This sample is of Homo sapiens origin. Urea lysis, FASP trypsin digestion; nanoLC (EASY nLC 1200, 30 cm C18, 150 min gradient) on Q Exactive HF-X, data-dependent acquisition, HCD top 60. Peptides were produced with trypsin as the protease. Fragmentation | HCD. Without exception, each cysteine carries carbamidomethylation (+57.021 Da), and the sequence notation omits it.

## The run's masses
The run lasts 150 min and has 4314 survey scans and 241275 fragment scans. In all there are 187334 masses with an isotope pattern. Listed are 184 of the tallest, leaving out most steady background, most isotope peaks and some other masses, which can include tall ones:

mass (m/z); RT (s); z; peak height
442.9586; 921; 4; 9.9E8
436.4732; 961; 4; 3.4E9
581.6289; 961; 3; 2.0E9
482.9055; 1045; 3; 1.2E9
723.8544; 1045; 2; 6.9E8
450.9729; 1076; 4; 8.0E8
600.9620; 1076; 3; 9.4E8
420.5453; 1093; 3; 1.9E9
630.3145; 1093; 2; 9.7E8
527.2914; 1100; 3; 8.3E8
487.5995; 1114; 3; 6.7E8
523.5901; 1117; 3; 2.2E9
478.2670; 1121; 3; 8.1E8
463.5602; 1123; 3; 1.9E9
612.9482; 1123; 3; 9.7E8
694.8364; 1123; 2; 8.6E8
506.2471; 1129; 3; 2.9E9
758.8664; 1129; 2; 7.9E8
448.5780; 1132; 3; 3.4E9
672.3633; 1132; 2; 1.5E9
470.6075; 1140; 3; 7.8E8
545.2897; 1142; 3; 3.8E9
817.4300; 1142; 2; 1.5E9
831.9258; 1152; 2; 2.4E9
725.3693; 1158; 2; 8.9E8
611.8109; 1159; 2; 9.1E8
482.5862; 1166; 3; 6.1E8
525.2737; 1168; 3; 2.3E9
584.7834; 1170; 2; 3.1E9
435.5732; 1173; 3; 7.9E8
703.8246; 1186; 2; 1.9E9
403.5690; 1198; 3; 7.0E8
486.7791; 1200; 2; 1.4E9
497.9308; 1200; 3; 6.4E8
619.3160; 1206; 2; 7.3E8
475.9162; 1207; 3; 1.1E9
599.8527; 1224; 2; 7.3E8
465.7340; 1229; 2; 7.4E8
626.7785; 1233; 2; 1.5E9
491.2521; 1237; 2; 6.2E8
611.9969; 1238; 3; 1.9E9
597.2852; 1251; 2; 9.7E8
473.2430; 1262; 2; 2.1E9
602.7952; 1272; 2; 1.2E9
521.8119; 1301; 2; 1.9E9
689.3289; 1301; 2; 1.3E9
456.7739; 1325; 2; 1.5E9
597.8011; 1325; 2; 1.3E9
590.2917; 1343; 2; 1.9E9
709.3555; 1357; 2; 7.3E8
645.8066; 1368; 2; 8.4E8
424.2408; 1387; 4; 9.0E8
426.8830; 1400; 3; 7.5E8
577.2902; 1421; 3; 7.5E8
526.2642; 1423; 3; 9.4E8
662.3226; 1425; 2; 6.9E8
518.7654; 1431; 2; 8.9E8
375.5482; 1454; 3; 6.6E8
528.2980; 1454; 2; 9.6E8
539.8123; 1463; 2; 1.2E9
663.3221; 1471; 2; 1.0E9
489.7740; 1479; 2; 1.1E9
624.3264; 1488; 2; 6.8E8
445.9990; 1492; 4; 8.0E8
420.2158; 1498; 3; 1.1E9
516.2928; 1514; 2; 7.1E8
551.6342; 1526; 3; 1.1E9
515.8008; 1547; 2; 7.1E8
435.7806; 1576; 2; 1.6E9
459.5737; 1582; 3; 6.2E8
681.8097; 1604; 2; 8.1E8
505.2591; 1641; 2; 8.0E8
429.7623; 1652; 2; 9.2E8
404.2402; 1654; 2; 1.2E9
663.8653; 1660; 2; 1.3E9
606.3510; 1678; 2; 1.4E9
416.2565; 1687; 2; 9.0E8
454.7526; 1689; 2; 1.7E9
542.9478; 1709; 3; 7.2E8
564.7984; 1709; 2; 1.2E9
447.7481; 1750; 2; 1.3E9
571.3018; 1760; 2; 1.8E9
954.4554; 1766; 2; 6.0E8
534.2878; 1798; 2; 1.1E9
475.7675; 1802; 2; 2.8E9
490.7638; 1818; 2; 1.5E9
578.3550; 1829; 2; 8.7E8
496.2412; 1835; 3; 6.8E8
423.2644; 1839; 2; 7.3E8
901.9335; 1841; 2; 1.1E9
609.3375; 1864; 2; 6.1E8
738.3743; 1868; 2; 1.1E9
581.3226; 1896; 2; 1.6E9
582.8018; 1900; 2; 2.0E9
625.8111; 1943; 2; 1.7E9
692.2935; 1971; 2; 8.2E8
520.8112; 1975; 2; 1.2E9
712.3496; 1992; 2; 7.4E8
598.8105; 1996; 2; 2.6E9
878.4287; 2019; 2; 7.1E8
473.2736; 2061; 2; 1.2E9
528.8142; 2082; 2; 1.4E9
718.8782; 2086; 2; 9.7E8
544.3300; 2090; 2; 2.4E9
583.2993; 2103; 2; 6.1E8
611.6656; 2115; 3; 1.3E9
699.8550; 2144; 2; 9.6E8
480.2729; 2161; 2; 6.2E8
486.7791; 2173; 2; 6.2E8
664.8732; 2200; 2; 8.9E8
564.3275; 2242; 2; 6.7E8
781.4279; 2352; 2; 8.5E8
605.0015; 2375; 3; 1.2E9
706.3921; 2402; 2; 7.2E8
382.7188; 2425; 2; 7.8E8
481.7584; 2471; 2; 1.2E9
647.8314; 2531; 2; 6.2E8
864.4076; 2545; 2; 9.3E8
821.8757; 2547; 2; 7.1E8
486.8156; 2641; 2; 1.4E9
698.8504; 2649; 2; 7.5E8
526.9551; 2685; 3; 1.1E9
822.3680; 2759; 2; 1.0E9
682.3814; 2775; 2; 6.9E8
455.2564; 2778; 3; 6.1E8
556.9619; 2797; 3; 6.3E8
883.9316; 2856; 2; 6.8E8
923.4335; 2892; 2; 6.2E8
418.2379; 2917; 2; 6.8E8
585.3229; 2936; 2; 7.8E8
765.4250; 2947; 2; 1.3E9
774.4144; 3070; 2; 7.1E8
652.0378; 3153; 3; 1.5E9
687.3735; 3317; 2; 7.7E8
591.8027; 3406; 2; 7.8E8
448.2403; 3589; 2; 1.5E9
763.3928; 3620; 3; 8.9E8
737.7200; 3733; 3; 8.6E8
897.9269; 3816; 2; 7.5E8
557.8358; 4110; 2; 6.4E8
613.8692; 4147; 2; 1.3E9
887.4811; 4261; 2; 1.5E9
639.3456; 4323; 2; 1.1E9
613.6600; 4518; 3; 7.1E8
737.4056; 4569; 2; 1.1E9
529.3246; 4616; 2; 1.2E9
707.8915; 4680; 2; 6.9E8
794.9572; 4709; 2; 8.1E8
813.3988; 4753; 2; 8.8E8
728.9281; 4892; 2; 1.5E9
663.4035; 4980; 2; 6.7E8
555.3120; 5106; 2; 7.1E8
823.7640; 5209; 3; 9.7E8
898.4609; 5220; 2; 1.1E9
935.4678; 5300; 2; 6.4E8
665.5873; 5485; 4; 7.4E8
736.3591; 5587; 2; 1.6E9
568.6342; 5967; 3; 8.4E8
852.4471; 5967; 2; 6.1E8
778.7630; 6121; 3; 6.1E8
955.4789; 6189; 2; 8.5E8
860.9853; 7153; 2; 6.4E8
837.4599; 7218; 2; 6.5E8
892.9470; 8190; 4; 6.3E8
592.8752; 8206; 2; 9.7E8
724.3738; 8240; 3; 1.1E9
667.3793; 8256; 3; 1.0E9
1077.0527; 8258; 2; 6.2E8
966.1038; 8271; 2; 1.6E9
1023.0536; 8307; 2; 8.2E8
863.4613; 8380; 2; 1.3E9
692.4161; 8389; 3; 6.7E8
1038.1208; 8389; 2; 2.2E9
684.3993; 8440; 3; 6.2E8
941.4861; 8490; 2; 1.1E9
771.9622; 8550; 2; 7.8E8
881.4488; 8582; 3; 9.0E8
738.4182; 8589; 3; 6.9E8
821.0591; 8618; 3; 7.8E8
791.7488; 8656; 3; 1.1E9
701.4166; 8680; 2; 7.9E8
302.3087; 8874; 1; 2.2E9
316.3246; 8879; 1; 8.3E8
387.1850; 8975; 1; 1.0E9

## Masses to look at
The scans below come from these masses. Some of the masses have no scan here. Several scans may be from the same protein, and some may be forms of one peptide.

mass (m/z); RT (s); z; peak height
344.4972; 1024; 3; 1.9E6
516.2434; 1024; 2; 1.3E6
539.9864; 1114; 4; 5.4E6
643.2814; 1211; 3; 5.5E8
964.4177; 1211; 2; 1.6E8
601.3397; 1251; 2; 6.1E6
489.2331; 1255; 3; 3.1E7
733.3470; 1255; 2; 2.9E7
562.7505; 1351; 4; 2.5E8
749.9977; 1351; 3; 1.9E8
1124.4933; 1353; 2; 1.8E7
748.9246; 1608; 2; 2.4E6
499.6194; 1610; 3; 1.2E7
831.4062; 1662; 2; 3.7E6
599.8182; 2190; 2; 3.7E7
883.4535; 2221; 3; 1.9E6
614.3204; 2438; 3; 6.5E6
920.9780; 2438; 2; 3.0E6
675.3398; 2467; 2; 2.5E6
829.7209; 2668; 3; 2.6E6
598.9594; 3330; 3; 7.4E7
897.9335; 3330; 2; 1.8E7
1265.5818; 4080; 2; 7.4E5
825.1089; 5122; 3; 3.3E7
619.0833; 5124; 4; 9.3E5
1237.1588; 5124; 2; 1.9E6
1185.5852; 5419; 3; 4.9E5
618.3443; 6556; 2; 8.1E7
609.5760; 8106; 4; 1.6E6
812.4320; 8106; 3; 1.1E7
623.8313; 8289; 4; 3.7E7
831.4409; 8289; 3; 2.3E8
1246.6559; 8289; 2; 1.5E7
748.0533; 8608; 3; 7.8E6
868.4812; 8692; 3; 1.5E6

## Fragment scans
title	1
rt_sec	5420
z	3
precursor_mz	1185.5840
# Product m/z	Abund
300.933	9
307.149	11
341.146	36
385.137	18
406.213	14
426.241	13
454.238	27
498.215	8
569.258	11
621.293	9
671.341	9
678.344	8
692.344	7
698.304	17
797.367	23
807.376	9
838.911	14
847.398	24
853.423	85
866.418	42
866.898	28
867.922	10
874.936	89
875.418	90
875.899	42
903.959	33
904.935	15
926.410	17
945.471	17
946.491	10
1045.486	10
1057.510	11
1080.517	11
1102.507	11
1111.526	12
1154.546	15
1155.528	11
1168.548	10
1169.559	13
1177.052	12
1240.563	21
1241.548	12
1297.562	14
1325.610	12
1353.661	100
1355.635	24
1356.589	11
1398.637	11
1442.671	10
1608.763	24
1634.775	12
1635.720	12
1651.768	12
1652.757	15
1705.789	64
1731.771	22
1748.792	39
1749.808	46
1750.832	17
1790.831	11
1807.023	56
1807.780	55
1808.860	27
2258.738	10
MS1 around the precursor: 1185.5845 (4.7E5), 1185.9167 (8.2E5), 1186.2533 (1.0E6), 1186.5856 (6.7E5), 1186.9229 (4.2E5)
Fragment ions: -
Proposed sequence: not identified

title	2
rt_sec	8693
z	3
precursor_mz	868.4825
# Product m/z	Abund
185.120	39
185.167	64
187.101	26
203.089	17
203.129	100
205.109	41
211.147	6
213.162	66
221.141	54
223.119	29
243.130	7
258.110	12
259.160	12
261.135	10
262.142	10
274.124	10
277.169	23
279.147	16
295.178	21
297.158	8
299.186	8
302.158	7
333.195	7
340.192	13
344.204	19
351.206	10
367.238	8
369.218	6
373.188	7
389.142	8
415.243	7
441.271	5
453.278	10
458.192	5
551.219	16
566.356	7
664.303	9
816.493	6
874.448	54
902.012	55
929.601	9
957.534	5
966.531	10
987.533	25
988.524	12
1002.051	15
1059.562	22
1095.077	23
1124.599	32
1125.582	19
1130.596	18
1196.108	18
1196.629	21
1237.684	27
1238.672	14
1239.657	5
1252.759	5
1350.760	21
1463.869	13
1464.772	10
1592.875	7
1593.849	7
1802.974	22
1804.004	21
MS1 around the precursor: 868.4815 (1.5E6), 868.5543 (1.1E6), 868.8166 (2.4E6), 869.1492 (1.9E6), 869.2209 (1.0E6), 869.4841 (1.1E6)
Fragment ions: 185.167 [a_2], 203.089 [int MA], 211.147 [int PL], 213.162 [b_2], 258.110 [int AAD], 262.142 [y_2], 274.124 [int LC], 302.158 [int VMA], 340.192 [int EPL], 344.204 [b_3], 415.243 [b_4], 453.278 [int PLEI], 551.219 [y_4], 664.303 [y_5], 874.448 [y_7], 902.012 [y_15²⁺], 957.534 [y_16-H2O²⁺], 966.531 [y_16²⁺], 987.533 [y_8], 1002.051 [y_17²⁺], 1059.562 [y_18²⁺], 1095.077 [y_19²⁺], 1124.599 [y_9], 1130.596 [y_20²⁺], 1196.108 [y_21²⁺], 1237.684 [y_10], 1350.760 [y_11], 1463.869 [y_12], 1592.875 [y_13], 1802.974 [y_15]
Proposed sequence: IVMAADAEPLEIILHLPLLCEDK (almost certain, 99%)

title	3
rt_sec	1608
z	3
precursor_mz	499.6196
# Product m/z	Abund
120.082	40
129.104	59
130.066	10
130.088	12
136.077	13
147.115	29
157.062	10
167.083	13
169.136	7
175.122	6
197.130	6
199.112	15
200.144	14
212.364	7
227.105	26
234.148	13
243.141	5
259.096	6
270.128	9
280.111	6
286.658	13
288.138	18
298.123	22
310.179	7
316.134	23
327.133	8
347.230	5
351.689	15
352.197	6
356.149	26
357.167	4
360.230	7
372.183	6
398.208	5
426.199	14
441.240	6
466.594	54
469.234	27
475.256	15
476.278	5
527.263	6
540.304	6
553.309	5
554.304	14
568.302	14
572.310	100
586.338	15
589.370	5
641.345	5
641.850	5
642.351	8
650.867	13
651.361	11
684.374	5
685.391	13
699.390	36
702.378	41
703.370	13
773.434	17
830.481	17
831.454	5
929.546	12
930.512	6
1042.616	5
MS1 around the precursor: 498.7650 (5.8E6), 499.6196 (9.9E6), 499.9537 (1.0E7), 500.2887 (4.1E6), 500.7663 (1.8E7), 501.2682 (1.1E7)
Fragment ions: 129.104 [y_1-H2O], 130.088 [y_1-NH3], 147.115 [y_1], 169.136 [a_2], 197.130 [b_2], 234.148 [y_2], 347.230 [y_3], 351.689 [y_6²⁺], 356.149 [int PEE], 372.183 [int EEL], 466.594 [y_12³⁺], 469.234 [int PEEL], 476.278 [y_4], 568.302 [b_5], 586.338 [y_10²⁺], 641.850 [y_11-H2O²⁺], 642.351 [y_11-NH3²⁺], 650.867 [y_11²⁺], 684.374 [y_6-H2O], 699.390 [y_12²⁺], 702.378 [y_6], 830.481 [y_7], 929.546 [y_8], 1042.616 [y_9]
Proposed sequence: VPEELVKPEELSK (almost certain, 99%)

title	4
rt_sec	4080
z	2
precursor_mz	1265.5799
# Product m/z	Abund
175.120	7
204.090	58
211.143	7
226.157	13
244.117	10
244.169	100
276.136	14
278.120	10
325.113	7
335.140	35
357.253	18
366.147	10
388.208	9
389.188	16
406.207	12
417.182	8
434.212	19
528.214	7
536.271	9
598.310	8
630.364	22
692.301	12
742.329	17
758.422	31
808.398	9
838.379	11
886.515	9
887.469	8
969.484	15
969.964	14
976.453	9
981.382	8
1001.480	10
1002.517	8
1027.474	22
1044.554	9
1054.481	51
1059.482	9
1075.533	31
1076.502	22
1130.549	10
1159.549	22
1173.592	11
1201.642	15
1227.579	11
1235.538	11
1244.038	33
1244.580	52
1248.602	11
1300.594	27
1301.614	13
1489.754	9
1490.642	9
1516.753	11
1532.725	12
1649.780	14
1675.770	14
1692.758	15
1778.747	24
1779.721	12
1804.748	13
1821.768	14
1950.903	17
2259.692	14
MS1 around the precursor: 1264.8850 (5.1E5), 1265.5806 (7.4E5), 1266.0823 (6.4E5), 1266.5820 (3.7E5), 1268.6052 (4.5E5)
Fragment ions: 226.157 [y_2-H2O], 244.169 [y_2], 335.140 [b_3], 357.253 [y_3], 417.182 [b_4-NH3], 434.212 [b_4], 630.364 [y_5], 692.301 [b_6-NH3], 758.422 [y_7], 838.379 [b_7], 981.382 [b_8-NH3], 1044.554 [y_9], 1173.592 [y_10], 1227.579 [y_11-NH3], 1532.725 [y_13], 1692.758 [y_14], 1804.748 [y_15-NH3], 1821.768 [y_15]
Proposed sequence: YNGVFQECCQAEDK(+43.01)GACLLPK (more likely than not, 80%); else something else (less likely, 20%)

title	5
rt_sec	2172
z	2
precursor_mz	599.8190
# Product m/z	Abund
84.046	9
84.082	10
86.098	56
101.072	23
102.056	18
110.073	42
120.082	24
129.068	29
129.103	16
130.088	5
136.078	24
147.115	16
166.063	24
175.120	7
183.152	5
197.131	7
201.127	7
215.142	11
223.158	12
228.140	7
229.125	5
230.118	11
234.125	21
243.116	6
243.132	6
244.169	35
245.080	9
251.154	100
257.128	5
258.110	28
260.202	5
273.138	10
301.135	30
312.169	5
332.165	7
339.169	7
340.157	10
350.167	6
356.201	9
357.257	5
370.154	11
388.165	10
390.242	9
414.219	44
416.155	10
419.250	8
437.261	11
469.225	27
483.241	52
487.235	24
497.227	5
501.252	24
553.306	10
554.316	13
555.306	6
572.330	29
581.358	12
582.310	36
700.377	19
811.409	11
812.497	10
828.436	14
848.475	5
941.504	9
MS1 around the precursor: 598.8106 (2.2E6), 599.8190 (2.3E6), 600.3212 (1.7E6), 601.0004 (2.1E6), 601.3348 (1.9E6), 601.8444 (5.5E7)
Fragment ions: 84.046 [E-H2O immonium], 84.082 [K-NH3 immonium], 86.098 [L/I immonium], 101.072 [Q immonium], 102.056 [a_1], 120.082 [F immonium], 129.103 [y_1-H2O], 130.088 [y_1-NH3], 136.078 [Y immonium], 147.115 [y_1], 230.118 [a_2], 258.110 [b_2], 553.306 [y_4], 700.377 [y_5], 811.409 [y_7-NH3], 828.436 [y_7]
Proposed sequence: EQLAGFDKYK (more likely than not, 70%); else something else (less likely, 30%)

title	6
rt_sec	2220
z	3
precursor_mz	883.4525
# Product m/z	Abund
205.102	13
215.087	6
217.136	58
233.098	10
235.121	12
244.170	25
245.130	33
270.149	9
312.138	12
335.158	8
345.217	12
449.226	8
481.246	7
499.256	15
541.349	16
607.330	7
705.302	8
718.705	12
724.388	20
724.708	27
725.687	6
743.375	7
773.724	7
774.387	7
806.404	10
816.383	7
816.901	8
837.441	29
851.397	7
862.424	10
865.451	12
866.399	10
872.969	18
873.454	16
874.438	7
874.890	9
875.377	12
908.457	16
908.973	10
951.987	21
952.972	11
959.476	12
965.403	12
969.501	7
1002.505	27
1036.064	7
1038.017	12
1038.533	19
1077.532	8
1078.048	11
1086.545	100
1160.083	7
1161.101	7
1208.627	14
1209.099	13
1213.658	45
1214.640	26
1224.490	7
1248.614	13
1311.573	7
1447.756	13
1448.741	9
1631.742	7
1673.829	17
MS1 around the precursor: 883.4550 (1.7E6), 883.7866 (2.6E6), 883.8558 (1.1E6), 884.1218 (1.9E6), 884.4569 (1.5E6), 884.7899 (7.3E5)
Fragment ions: 205.102 [a_2], 215.087 [b_2-H2O], 217.136 [int PF-CO], 233.098 [b_2], 235.121 [int PH], 244.170 [y_2], 245.130 [int PF], 270.149 [int PAT], 312.138 [b_3-H2O], 345.217 [y_3], 499.256 [int PATSAA], 607.330 [y_12²⁺], 724.388 [y_14²⁺], 837.441 [y_16²⁺], 872.969 [y_17²⁺], 908.457 [y_18²⁺], 951.987 [y_19²⁺], 1002.505 [y_20²⁺], 1038.017 [y_21²⁺], 1077.532 [y_22-H2O²⁺], 1078.048 [y_22-NH3²⁺], 1086.545 [y_22²⁺], 1160.083 [y_23²⁺], 1208.627 [y_24²⁺], 1213.658 [y_12], 1447.756 [y_14], 1673.829 [y_16]
Proposed sequence: MTPFPATSAAPEPHPSTSTAQPVTPK (highly likely, 90%)

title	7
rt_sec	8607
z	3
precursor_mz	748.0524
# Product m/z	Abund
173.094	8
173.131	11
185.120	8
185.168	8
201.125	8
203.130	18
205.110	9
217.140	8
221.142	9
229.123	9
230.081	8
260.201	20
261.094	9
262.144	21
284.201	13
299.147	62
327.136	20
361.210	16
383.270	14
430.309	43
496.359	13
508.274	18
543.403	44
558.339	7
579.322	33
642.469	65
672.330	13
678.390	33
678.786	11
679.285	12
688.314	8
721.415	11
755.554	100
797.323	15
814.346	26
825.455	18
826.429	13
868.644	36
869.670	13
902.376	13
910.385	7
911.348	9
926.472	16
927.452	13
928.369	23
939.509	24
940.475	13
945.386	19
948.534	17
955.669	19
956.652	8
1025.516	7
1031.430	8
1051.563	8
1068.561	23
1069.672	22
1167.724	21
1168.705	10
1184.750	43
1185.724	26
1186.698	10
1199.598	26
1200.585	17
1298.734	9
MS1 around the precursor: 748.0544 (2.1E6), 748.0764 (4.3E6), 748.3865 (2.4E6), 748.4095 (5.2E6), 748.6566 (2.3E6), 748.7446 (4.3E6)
Fragment ions: 173.094 [b_2], 262.144 [y_2], 361.210 [y_3], 508.274 [y_4], 579.322 [y_5], 672.330 [b_6], 678.390 [y_6], 825.455 [y_7], 926.472 [b_8-H2O], 927.452 [b_8-NH3], 939.509 [y_8], 1068.561 [y_9], 1199.598 [y_10]
Proposed sequence: ATEEQLK(+43.01)TVMENFVAFVDK (highly likely, 90%)

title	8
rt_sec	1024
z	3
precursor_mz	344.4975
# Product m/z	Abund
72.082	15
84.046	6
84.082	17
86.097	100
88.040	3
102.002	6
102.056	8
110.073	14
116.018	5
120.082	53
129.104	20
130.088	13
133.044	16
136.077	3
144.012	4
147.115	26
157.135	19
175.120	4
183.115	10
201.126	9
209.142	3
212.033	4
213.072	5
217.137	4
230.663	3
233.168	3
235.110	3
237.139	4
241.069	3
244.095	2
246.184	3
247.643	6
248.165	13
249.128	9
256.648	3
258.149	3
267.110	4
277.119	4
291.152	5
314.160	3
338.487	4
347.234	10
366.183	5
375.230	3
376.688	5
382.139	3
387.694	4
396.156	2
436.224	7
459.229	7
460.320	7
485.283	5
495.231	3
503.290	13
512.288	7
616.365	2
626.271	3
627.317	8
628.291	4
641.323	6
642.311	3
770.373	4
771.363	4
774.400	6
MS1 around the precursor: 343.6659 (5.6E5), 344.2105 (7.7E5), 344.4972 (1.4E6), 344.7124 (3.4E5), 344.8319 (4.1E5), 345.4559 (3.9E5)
Fragment ions: 72.082 [V immonium], 84.046 [E-H2O immonium], 84.082 [K-NH3 immonium], 88.040 [D immonium], 102.056 [E immonium], 110.073 [H immonium], 120.082 [F immonium], 129.104 [y_1-H2O], 130.088 [y_1-NH3], 133.044 [a_1], 147.115 [y_1], 246.184 [y_2], 247.643 [y_4-H2O²⁺], 256.648 [y_4²⁺], 291.152 [y_7³⁺], 314.160 [y_5²⁺], 366.183 [int EHV], 382.139 [int DEH], 387.694 [y_6²⁺], 436.224 [y_7²⁺], 512.288 [y_4], 627.317 [y_5]
Proposed sequence: CPFDEHVK (almost certain, 99%)

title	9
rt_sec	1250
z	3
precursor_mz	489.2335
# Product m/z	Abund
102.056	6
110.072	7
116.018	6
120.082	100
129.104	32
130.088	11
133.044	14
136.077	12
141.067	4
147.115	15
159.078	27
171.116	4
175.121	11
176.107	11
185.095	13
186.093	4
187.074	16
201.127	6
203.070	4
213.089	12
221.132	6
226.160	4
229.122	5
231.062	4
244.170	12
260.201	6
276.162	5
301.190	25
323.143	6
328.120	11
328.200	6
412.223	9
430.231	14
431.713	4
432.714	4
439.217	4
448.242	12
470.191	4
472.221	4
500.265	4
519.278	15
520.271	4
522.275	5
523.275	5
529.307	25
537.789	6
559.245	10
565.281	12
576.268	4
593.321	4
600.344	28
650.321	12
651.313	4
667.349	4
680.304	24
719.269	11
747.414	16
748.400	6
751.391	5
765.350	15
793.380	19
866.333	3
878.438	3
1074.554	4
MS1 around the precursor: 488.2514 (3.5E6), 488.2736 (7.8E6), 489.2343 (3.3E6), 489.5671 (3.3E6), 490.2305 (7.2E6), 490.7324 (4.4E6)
Fragment ions: 102.056 [E immonium], 120.082 [F immonium], 129.104 [y_1-H2O], 130.088 [y_1-NH3], 133.044 [C(cam) immonium], 147.115 [y_1], 159.078 [int EG-CO], 171.116 [int AV], 187.074 [int EG], 201.127 [int VE-CO], 203.070 [a_2], 226.160 [y_2-H2O], 229.122 [int VE], 231.062 [b_2], 244.170 [y_2], 301.190 [y_3], 412.223 [y_4-H2O], 430.231 [y_4], 470.191 [b_4-H2O], 529.307 [y_5], 559.245 [b_5], 600.344 [y_6], 719.269 [b_6], 747.414 [y_7], 866.333 [b_7]
Proposed sequence: DDKEACFAVEGPK (almost certain, 99%)

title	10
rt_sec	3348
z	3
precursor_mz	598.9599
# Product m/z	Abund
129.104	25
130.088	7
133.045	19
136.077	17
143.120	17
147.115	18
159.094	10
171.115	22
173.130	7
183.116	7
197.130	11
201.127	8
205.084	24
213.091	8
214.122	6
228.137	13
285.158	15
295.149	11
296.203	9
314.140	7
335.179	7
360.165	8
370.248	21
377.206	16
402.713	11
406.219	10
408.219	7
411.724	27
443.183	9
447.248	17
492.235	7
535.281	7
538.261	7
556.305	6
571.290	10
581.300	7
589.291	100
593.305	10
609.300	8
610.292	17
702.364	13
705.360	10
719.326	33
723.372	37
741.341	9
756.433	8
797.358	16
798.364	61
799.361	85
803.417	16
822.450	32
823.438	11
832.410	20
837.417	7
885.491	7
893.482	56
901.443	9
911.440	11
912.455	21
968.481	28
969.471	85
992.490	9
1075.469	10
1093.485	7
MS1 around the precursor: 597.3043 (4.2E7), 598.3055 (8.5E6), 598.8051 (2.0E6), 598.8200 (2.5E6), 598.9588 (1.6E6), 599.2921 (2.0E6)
Fragment ions: 129.104 [y_1-H2O], 130.088 [y_1-NH3], 133.045 [C(cam) immonium], 147.115 [y_1], 295.149 [y_5²⁺], 314.140 [int PDT], 360.165 [b_6²⁺], 377.206 [y_3], 443.183 [int PDTE], 492.235 [y_4], 589.291 [y_5], 702.364 [y_6], 719.326 [b_6], 803.417 [y_7], 832.410 [b_7], 1075.469 [b_9-H2O], 1093.485 [b_9]
Proposed sequence: FTFHADICTLPDTEK (almost certain, 99%)

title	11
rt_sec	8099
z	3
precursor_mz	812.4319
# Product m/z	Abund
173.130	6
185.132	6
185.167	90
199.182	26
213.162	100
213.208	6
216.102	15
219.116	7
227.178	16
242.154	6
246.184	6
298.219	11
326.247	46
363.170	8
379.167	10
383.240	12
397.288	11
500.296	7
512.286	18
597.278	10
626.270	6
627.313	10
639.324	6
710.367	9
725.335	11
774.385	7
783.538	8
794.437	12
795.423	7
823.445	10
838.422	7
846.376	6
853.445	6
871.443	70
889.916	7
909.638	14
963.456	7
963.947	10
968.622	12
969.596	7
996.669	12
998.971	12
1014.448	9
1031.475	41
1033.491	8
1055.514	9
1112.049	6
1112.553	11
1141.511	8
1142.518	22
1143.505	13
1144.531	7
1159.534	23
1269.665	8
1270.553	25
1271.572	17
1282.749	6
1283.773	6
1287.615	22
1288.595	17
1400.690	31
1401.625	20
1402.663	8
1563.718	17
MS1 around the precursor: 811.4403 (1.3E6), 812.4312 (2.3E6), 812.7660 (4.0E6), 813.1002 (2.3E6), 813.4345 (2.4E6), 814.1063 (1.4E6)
Relative to scan 8, the neutral mass is about 1403.80 Da heavier. Recurring here: that scan's y_2, y_4 and y_5.
Fragment ions: 185.132 [int IA], 185.167 [a_2], 199.182 [int LI-CO], 213.162 [b_2], 219.116 [int AF], 227.178 [int LI], 242.154 [int LQ], 246.184 [y_2], 326.247 [b_3], 363.170 [int FSQ], 379.167 [int SQY], 383.240 [y_3], 397.288 [int VLIA], 512.286 [y_4], 627.313 [y_5], 725.335 [int PFDEHV], 774.385 [y_6], 853.445 [y_7-H2O], 871.443 [y_7], 889.916 [y_14²⁺], 963.456 [y_15²⁺], 998.971 [y_16²⁺], 1014.448 [y_8-NH3], 1031.475 [y_8], 1055.514 [y_17²⁺], 1112.049 [y_18²⁺], 1112.553 [y_18²⁺ isotope], 1141.511 [y_9-H2O], 1142.518 [y_9-NH3], 1159.534 [y_9], 1270.553 [y_10-NH3], 1287.615 [y_10], 1400.690 [y_11], 1563.718 [y_12]
Proposed sequence: LVLIAFSQYLQQCPFDEHVK (almost certain, 99%)

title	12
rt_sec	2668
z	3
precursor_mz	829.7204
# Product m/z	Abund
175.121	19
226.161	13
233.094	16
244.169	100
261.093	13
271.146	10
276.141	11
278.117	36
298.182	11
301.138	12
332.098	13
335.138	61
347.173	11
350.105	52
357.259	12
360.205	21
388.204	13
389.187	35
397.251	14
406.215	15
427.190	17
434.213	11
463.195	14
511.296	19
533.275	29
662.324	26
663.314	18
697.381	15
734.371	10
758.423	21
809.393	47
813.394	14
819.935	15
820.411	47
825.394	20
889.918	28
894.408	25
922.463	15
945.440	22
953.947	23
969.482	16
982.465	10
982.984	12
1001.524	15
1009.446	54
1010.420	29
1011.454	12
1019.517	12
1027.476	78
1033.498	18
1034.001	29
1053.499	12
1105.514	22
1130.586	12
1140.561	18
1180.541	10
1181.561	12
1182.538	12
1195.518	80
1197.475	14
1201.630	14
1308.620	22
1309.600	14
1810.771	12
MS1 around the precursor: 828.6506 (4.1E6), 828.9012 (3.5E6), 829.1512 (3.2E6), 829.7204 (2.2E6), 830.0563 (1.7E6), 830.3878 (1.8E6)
Fragment ions: 244.169 [y_2], 261.093 [b_2-NH3], 278.117 [b_2], 335.138 [b_3], 357.259 [y_3], 406.215 [a_4], 434.213 [b_4], 758.423 [y_7], 825.394 [y_14²⁺], 889.918 [y_15²⁺], 945.440 [y_16-NH3²⁺], 953.947 [y_16²⁺], 1027.476 [y_17²⁺], 1105.514 [y_19²⁺], 1130.586 [y_10], 1201.630 [y_11]
Proposed sequence: YNGVFQECCQAEDKGACLLPK (highly likely, 90%)

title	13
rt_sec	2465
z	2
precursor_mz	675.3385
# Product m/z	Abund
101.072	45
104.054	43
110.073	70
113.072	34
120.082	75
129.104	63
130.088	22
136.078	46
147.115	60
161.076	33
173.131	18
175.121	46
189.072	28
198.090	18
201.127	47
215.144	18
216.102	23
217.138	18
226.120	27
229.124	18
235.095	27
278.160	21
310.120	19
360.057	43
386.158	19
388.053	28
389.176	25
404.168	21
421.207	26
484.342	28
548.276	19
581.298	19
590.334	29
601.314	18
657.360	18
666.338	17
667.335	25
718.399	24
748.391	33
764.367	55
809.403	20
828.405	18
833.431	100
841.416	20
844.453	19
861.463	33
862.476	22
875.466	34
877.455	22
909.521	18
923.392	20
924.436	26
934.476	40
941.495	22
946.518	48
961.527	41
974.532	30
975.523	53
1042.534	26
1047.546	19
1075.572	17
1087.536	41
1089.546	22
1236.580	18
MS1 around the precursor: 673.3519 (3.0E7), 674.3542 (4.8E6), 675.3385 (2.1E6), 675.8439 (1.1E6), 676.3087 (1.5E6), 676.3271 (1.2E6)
Fragment ions: 101.072 [Q immonium], 104.054 [M immonium], 129.104 [y_1-H2O], 130.088 [y_1-NH3], 147.115 [y_1], 161.076 [a_2], 189.072 [b_2], 386.158 [b_4-H2O], 404.168 [b_4], 581.298 [y_11²⁺], 590.334 [y_6], 666.338 [prec-H2O²⁺], 718.399 [y_7], 833.431 [y_8], 946.518 [y_9], 1047.546 [y_10]
Proposed sequence: GMNTIDQGMAALK (almost certain, 99%)

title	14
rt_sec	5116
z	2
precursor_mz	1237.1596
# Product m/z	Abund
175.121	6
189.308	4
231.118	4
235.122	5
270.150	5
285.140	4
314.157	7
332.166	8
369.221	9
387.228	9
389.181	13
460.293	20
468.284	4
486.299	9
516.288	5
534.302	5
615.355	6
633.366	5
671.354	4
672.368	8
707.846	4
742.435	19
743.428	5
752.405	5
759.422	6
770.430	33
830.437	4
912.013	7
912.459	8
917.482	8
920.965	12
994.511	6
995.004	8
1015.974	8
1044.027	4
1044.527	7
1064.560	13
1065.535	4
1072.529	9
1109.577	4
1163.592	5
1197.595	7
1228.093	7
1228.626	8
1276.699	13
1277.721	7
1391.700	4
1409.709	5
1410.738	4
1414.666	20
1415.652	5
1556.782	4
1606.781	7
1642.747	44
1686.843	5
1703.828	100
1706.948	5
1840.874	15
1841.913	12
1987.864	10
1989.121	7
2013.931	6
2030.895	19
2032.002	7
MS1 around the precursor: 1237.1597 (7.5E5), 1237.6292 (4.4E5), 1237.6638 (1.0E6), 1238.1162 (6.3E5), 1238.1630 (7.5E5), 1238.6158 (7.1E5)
Fragment ions: 175.121 [y_1], 235.122 [int HP], 270.150 [b_3-H2O], 387.228 [b_4], 460.293 [y_4], 468.284 [b_5-H2O], 486.299 [b_5], 615.355 [b_6-H2O], 633.366 [b_6], 672.368 [y_6], 752.405 [b_7-H2O], 770.430 [b_7], 830.437 [y_8], 912.459 [y_17-NH3²⁺], 917.482 [y_9], 920.965 [y_17²⁺], 994.511 [y_18²⁺], 995.004 [y_18²⁺ isotope], 1044.027 [y_19²⁺], 1044.527 [y_19²⁺ isotope], 1064.560 [b_10-H2O], 1065.535 [b_10-NH3], 1163.592 [y_11], 1197.595 [b_11], 1228.626 [prec-NH3²⁺], 1276.699 [y_12], 1391.700 [y_13], 1556.782 [b_14], 1606.781 [y_15], 1686.843 [y_16-NH3], 1703.828 [y_16]
Proposed sequence: VTSVVFHPSQDLVFSASPDATIR (almost certain, 99%)

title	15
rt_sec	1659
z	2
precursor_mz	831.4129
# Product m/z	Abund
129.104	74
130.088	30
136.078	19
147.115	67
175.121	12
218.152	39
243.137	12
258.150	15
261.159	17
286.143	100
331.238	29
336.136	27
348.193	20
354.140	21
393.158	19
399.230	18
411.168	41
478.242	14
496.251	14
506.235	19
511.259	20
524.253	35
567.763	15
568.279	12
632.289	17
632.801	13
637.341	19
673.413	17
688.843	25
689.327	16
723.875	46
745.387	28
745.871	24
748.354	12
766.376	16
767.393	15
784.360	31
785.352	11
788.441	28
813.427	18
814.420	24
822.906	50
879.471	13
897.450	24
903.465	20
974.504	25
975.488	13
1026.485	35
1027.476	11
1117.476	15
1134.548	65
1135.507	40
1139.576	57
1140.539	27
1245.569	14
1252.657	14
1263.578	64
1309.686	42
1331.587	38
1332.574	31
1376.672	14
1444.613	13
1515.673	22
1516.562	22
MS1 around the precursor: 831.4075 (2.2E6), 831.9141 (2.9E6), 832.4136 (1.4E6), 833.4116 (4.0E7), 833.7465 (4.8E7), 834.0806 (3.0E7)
Fragment ions: 129.104 [y_1-H2O], 130.088 [y_1-NH3], 147.115 [y_1], 218.152 [y_2], 258.150 [a_3], 286.143 [b_3], 331.238 [y_3], 399.230 [b_4], 567.763 [y_10²⁺], 632.289 [y_11²⁺], 673.413 [y_6], 688.843 [y_12²⁺], 745.387 [y_13²⁺], 788.441 [y_7], 903.465 [y_8], 974.504 [y_9], 1134.548 [y_10], 1245.569 [y_11-H2O], 1263.578 [y_11], 1331.587 [b_12], 1376.672 [y_12], 1515.673 [b_14]
Proposed sequence: GDLLECADDRADLAK (highly likely, 90%)

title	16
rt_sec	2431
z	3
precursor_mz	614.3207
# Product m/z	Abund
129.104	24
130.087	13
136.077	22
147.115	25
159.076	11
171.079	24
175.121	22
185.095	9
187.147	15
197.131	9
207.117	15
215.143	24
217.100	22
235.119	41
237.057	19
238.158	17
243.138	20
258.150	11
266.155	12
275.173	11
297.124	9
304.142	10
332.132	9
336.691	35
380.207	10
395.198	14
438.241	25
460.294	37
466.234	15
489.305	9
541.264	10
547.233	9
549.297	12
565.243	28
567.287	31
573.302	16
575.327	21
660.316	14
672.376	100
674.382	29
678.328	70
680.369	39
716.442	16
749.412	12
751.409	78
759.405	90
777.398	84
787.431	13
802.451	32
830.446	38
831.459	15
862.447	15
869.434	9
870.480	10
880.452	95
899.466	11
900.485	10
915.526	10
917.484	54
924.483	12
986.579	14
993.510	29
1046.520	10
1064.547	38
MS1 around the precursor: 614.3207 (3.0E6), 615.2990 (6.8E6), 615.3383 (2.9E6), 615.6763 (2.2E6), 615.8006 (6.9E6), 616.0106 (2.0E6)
Relative to scan 14, the neutral mass is about 632.36 Da lighter. The peaks in common include scan 14's y_1, y_4, y_6, y_8 and y_9. Moved by the same mass: that scan's b_11 to 565.243 (b_5 here).
Fragment ions: 175.121 [y_1], 185.095 [int PS], 187.147 [int TI-CO], 197.131 [int TI-H2O], 215.143 [int TI], 217.100 [b_4-NH3²⁺], 235.119 [b_2], 304.142 [b_3-H2O], 336.691 [y_6²⁺], 380.207 [y_7²⁺], 460.294 [y_4], 541.264 [int PSQDL], 547.233 [b_5-H2O], 565.243 [b_5], 573.302 [y_11-H2O²⁺], 575.327 [y_5], 660.316 [b_6-H2O], 672.376 [y_6], 678.328 [b_6], 759.405 [y_7], 777.398 [b_7], 830.446 [y_8], 899.466 [y_9-H2O], 917.484 [y_9], 1064.547 [y_10]
Proposed sequence: HPSQDLVFSASPDATIR (almost certain, 99%)

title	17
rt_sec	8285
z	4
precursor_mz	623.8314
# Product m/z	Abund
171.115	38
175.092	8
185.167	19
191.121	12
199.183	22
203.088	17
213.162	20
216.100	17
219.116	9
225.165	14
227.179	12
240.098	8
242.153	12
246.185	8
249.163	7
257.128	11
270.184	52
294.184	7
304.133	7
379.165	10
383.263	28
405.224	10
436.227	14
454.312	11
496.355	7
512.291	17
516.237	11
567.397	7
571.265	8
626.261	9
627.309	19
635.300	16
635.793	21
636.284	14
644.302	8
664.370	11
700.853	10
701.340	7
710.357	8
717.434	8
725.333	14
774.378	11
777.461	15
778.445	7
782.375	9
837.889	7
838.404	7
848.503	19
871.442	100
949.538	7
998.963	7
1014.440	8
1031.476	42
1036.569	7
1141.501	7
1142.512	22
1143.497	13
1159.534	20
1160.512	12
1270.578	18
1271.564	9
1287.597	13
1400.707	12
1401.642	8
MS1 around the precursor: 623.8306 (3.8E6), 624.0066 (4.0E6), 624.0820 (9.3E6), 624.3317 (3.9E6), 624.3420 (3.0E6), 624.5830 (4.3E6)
Against scan 11, the neutral mass is about 57.02 Da heavier. Recurring here: scan 11's y_4, y_5, y_6, y_7, y_8, y_9, y_10 and y_16²⁺. Shifted by that mass: that scan's b_2 to 270.184 (b_3 here).
Fragment ions: 171.115 [b_2], 185.167 [int LV-CO], 191.121 [int AF-CO], 199.183 [int LI-CO], 213.162 [int LV], 216.100 [int SQ], 219.116 [int AF], 227.179 [int LI], 242.153 [int LQ], 246.185 [y_2], 257.128 [int QQ], 270.184 [b_3], 379.165 [int SQY], 436.227 [y_7²⁺], 496.355 [b_5], 512.291 [y_4], 516.237 [y_8²⁺], 567.397 [b_6], 571.265 [y_9-H2O²⁺], 626.261 [int PFDEH], 627.309 [y_5], 635.300 [y_10-H2O²⁺], 635.793 [y_10-NH3²⁺], 644.302 [y_10²⁺], 700.853 [y_11²⁺], 725.333 [int PFDEHV], 774.378 [y_6], 782.375 [y_12²⁺], 837.889 [y_13-NH3²⁺], 871.442 [y_7], 998.963 [y_16²⁺], 1014.440 [y_8-NH3], 1031.476 [y_8], 1142.512 [y_9-NH3], 1159.534 [y_9], 1270.578 [y_10-NH3], 1287.597 [y_10]
Proposed sequence: GLVLIAFSQYLQQCPFDEHVK (almost certain, 99%)

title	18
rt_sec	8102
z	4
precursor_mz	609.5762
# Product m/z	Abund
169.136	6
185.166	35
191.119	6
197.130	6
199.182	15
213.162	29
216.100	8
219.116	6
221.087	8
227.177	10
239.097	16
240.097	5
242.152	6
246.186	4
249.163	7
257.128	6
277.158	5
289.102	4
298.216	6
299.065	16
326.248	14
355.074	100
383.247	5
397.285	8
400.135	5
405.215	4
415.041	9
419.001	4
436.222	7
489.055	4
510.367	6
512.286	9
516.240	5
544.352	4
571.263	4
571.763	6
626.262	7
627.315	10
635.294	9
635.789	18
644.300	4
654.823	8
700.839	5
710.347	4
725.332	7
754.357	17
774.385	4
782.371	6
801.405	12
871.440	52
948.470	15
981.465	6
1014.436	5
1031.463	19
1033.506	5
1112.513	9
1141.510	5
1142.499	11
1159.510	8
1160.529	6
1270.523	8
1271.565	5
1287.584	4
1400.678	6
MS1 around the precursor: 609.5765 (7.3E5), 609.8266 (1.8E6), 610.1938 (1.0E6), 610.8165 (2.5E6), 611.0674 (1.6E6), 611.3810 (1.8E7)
Same neutral mass as scan 11, at another charge and at about the same time. Shared peaks include scan 11's y_3, y_4, y_5, y_6, y_7, y_8, y_9 and y_11.
Fragment ions: 185.166 [a_2], 191.119 [int AF-CO], 199.182 [int LI-CO], 213.162 [b_2], 216.100 [int SQ], 219.116 [int AF], 227.177 [int LI], 242.152 [int LQ], 246.186 [y_2], 249.163 [int YL-CO], 257.128 [int QQ], 277.158 [int YL], 298.216 [int LIA], 326.248 [b_3], 383.247 [y_3], 397.285 [int VLIA], 405.215 [int QYL], 436.222 [y_7²⁺], 510.367 [b_5], 512.286 [y_4], 516.240 [y_8²⁺], 571.263 [y_9-H2O²⁺], 571.763 [y_9-NH3²⁺], 626.262 [int PFDEH], 627.315 [y_5], 635.294 [y_10-H2O²⁺], 635.789 [y_10-NH3²⁺], 644.300 [y_10²⁺], 700.839 [y_11²⁺], 725.332 [int PFDEHV], 774.385 [y_6], 782.371 [y_12²⁺], 871.440 [y_7], 1014.436 [y_8-NH3], 1031.463 [y_8], 1141.510 [y_9-H2O], 1142.499 [y_9-NH3], 1159.510 [y_9], 1287.584 [y_10], 1400.678 [y_11]
Proposed sequence: LVLIAFSQYLQQCPFDEHVK (almost certain, 99%)

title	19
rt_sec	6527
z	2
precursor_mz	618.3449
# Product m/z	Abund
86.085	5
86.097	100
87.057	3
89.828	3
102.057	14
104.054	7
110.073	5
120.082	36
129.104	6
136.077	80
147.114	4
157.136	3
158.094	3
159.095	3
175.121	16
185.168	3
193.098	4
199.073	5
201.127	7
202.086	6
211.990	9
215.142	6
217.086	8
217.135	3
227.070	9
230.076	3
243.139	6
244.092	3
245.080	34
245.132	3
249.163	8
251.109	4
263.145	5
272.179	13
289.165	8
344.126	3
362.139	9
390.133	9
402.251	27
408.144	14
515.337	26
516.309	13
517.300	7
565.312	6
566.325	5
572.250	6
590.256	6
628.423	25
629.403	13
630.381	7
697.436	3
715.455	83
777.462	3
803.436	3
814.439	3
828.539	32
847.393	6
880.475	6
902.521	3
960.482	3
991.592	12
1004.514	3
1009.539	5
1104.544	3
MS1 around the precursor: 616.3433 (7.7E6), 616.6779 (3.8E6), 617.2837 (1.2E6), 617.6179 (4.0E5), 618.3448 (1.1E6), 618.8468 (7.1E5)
Fragment ions: 86.097 [L/I immonium], 87.057 [N immonium], 102.057 [a_1], 136.077 [Y immonium], 158.094 [y_1-NH3], 175.121 [y_1], 201.127 [int LS], 217.086 [a_2], 227.070 [b_2-H2O], 245.080 [b_2], 289.165 [y_2], 390.133 [b_3-H2O], 402.251 [y_3], 408.144 [b_3], 515.337 [y_4], 590.256 [b_5-H2O], 628.423 [y_5], 715.455 [y_6], 828.539 [y_7]
Proposed sequence: EDYLSLILNR (almost certain, 99%)

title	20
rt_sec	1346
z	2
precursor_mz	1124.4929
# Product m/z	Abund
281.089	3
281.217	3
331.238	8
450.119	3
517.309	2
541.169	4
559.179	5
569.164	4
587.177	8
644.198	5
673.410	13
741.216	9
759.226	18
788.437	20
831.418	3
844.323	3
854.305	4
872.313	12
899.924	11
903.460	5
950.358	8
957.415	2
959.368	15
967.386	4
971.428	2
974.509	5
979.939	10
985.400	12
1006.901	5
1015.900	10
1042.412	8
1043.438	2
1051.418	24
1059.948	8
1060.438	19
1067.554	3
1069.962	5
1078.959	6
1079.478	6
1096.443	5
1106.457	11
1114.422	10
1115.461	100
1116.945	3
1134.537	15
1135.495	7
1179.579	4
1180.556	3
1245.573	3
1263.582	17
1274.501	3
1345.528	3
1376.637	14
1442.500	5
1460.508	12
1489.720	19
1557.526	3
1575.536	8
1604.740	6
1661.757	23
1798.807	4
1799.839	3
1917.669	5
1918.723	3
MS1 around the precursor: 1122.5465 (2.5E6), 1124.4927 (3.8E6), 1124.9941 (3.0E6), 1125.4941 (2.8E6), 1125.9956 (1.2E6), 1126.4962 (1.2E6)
Compared with scan 15, this peptide measures about 586.16 Da heavier. Shared peaks include scan 15's y_3, y_6, y_7, y_8, y_9, y_10 and y_11. Moved by the same mass: that scan's b_3 to 872.313 (b_7 here), b_4 to 985.400 (b_8 here).
Fragment ions: 331.238 [y_3], 450.119 [b_3], 517.309 [y_5], 559.179 [a_4], 569.164 [b_4-H2O], 587.177 [b_4], 644.198 [b_5], 673.410 [y_6], 741.216 [b_6-H2O], 759.226 [b_6], 788.437 [y_7], 854.305 [b_7-H2O], 872.313 [b_7], 899.924 [y_16²⁺], 903.460 [y_8], 950.358 [b_16-H2O²⁺], 959.368 [b_16²⁺], 967.386 [b_8-H2O], 971.428 [y_17-NH3²⁺], 974.509 [y_9], 979.939 [y_17²⁺], 985.400 [b_8], 1006.901 [b_17-H2O²⁺], 1015.900 [b_17²⁺], 1042.412 [b_18-H2O²⁺], 1051.418 [b_18²⁺], 1059.948 [y_18²⁺], 1096.443 [b_9-H2O], 1114.422 [b_9], 1115.461 [prec-H2O²⁺], 1134.537 [y_10], 1245.573 [y_11-H2O], 1263.582 [y_11], 1345.528 [b_11], 1376.637 [y_12], 1442.500 [b_12-H2O], 1460.508 [b_12], 1489.720 [y_13], 1557.526 [b_13-H2O], 1575.536 [b_13], 1604.740 [y_14], 1661.757 [y_15], 1798.807 [y_16]
Proposed sequence: ECCHGDLLECADDRADLAK (almost certain, 99%)

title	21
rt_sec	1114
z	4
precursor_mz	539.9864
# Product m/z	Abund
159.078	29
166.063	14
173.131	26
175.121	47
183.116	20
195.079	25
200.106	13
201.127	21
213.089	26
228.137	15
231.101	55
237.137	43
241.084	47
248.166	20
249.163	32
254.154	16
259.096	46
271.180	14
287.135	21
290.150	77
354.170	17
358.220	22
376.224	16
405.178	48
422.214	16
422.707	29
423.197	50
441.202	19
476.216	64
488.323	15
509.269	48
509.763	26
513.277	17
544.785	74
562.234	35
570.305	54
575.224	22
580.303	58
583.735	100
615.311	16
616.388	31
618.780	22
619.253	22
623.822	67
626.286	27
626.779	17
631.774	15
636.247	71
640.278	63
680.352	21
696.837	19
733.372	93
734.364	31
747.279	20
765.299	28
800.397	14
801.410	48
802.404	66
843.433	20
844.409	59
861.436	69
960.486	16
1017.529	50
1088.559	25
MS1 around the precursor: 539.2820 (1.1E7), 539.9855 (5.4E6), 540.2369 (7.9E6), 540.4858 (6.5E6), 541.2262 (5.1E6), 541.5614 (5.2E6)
Fragment ions: 175.121 [y_1], 237.137 [b_2], 290.150 [y_2], 405.178 [y_3], 476.216 [y_4], 575.224 [b_9-NH3²⁺], 583.735 [b_9²⁺], 636.247 [y_5], 640.278 [b_10²⁺], 747.279 [y_6-H2O], 765.299 [y_6]
Proposed sequence: VHK(+43.01)ECCHGDLLECADDR (more likely than not, 75%); else something else (less likely, 25%)

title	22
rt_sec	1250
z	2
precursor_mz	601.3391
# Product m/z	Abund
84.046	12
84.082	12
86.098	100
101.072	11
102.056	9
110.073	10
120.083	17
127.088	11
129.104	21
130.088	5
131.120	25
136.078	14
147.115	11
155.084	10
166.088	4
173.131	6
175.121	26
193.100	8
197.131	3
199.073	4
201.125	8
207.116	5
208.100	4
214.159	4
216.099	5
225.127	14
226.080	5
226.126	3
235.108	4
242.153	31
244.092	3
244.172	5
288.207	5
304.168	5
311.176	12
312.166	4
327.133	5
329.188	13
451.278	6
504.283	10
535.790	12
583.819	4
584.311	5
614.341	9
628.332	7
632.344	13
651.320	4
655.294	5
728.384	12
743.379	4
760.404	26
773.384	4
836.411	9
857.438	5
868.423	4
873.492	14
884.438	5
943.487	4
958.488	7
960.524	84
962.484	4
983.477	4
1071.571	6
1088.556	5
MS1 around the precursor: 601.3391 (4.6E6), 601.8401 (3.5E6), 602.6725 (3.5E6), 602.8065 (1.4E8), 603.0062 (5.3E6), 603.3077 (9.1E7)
Fragment ions: 84.046 [E-H2O immonium], 86.098 [L/I immonium], 101.072 [Q immonium], 102.056 [E immonium], 173.131 [int SI-CO], 175.121 [y_1], 201.125 [int SI], 214.159 [a_2], 216.099 [int QS], 225.127 [b_2-NH3], 242.153 [b_2], 304.168 [y_2], 311.176 [b_3-H2O], 329.188 [b_3], 504.283 [y_4], 535.790 [y_9-H2O²⁺], 632.344 [y_5], 743.379 [y_6-NH3], 760.404 [y_6], 873.492 [y_7], 960.524 [y_8]
Proposed sequence: IQSIQQSIER (almost certain, 99%)

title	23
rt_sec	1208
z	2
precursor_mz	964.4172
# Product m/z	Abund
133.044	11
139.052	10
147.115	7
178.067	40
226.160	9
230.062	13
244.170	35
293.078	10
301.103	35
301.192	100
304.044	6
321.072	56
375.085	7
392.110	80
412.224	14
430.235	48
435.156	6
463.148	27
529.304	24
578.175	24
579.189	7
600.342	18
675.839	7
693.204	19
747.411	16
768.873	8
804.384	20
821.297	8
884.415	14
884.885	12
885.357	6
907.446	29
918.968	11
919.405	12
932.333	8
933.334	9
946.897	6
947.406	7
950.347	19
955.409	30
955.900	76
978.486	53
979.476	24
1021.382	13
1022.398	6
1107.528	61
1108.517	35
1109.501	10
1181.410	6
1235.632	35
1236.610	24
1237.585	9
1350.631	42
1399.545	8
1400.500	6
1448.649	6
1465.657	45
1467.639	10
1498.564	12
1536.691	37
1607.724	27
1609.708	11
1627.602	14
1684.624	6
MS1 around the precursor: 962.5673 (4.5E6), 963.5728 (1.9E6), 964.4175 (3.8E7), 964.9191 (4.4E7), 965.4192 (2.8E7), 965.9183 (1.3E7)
Compared with scan 9, the neutral mass is about 462.14 Da heavier. Shared peaks include that scan's y_1, y_2, y_3, y_4, y_5, y_6 and y_7. Shifted by that mass: that scan's b_2 to 693.204 (b_6 here), b_5 to 1021.382 (b_9 here), b_6 to 1181.410 (b_10 here).
Fragment ions: 133.044 [a_1], 147.115 [y_1], 244.170 [y_2], 293.078 [a_2], 301.192 [y_3], 321.072 [b_2], 392.110 [b_3], 412.224 [y_4-H2O], 430.235 [y_4], 463.148 [b_4], 529.304 [y_5], 578.175 [b_5], 600.342 [y_6], 675.839 [y_12²⁺], 693.204 [b_6], 747.411 [y_7], 768.873 [y_14²⁺], 804.384 [y_15²⁺], 821.297 [b_7], 884.415 [y_16²⁺], 907.446 [y_8], 932.333 [b_8-H2O], 933.334 [b_8-NH3], 950.347 [b_8], 955.409 [prec-H2O²⁺], 955.900 [prec-NH3²⁺], 978.486 [y_9], 1021.382 [b_9], 1107.528 [y_10], 1181.410 [b_10], 1235.632 [y_11], 1350.631 [y_12], 1399.545 [b_12], 1448.649 [y_13-NH3], 1465.657 [y_13], 1498.564 [b_13], 1536.691 [y_14], 1607.724 [y_15], 1627.602 [b_14], 1684.624 [b_15]
Proposed sequence: CCAADDKEACFAVEGPK (almost certain, 99%)

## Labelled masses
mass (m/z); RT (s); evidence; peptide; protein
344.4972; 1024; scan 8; CPFDEHVK; ALB of Bos taurus, a contaminant
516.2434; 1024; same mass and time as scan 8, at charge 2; CPFDEHVK; ALB of Bos taurus, a contaminant
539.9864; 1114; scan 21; VHK(+43.01)ECCHGDLLECADDR (uncertain); ALB of Bos taurus, a contaminant, if the peptide is right
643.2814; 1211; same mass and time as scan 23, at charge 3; CCAADDKEACFAVEGPK; ALB of Bos taurus, a contaminant
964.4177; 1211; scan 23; CCAADDKEACFAVEGPK; ALB of Bos taurus, a contaminant
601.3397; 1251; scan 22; IQSIQQSIER; SNU13
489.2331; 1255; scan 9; DDKEACFAVEGPK; ALB of Bos taurus, a contaminant
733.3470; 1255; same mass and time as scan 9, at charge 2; DDKEACFAVEGPK; ALB of Bos taurus, a contaminant
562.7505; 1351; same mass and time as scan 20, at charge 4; ECCHGDLLECADDRADLAK; ALB of Bos taurus, a contaminant
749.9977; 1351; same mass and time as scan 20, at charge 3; ECCHGDLLECADDRADLAK; ALB of Bos taurus, a contaminant
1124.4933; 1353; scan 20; ECCHGDLLECADDRADLAK; ALB of Bos taurus, a contaminant
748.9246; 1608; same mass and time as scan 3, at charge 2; VPEELVKPEELSK; PRPF19
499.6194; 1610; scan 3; VPEELVKPEELSK; PRPF19
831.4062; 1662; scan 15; GDLLECADDRADLAK; ALB of Bos taurus, a contaminant
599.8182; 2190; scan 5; EQLAGFDKYK (uncertain); SELENOI, if the peptide is right
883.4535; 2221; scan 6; MTPFPATSAAPEPHPSTSTAQPVTPK; MDC1
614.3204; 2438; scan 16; HPSQDLVFSASPDATIR; PRPF19
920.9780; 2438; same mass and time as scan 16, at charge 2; HPSQDLVFSASPDATIR; PRPF19
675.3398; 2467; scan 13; GMNTIDQGMAALK; YTHDF2
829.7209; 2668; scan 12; YNGVFQECCQAEDKGACLLPK; ALB of Bos taurus, a contaminant
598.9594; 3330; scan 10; FTFHADICTLPDTEK; ALB of Bos taurus, a contaminant
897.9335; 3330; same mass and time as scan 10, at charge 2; FTFHADICTLPDTEK; ALB of Bos taurus, a contaminant
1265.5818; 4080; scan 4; YNGVFQECCQAEDK(+43.01)GACLLPK (uncertain); ALB of Bos taurus, a contaminant, if the peptide is right
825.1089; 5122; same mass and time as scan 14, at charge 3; VTSVVFHPSQDLVFSASPDATIR; PRPF19
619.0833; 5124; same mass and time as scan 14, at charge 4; VTSVVFHPSQDLVFSASPDATIR; PRPF19
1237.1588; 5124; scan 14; VTSVVFHPSQDLVFSASPDATIR; PRPF19
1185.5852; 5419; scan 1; unknown; -
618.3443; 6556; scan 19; EDYLSLILNR; ALB of Bos taurus, a contaminant
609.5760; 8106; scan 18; LVLIAFSQYLQQCPFDEHVK; ALB of Bos taurus, a contaminant
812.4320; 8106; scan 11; LVLIAFSQYLQQCPFDEHVK; ALB of Bos taurus, a contaminant
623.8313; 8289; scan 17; GLVLIAFSQYLQQCPFDEHVK; ALB of Bos taurus, a contaminant
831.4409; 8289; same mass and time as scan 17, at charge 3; GLVLIAFSQYLQQCPFDEHVK; ALB of Bos taurus, a contaminant
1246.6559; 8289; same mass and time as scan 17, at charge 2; GLVLIAFSQYLQQCPFDEHVK; ALB of Bos taurus, a contaminant
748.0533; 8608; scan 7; ATEEQLK(+43.01)TVMENFVAFVDK; ALB of Bos taurus, a contaminant
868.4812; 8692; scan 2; IVMAADAEPLEIILHLPLLCEDK; SNU13

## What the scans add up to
- Scans 2 and 22: 2 peptides of NHP2-like protein 1 (SNU13, P55769). These scans cover residues 54-76 and 116-125 of its 128 residues.
- Scans 3, 14 and 16: 3 peptides of Pre-mRNA-processing factor 19 (PRPF19, Q9UMS4). These scans cover residues 194-206 and 267-289 of its 504 residues.
- Scans 7, 8, 9, 10, 11, 12, 15, 17, 18, 19, 20 and 23: 11 peptides of Albumin (ALB, P02769, Bos taurus), a common contaminant. These scans cover residues 45-65, 184-204, 267-285, 473-482, 530-544 and 562-597 of its 607 residues. Scans 4 and 21 may belong here too.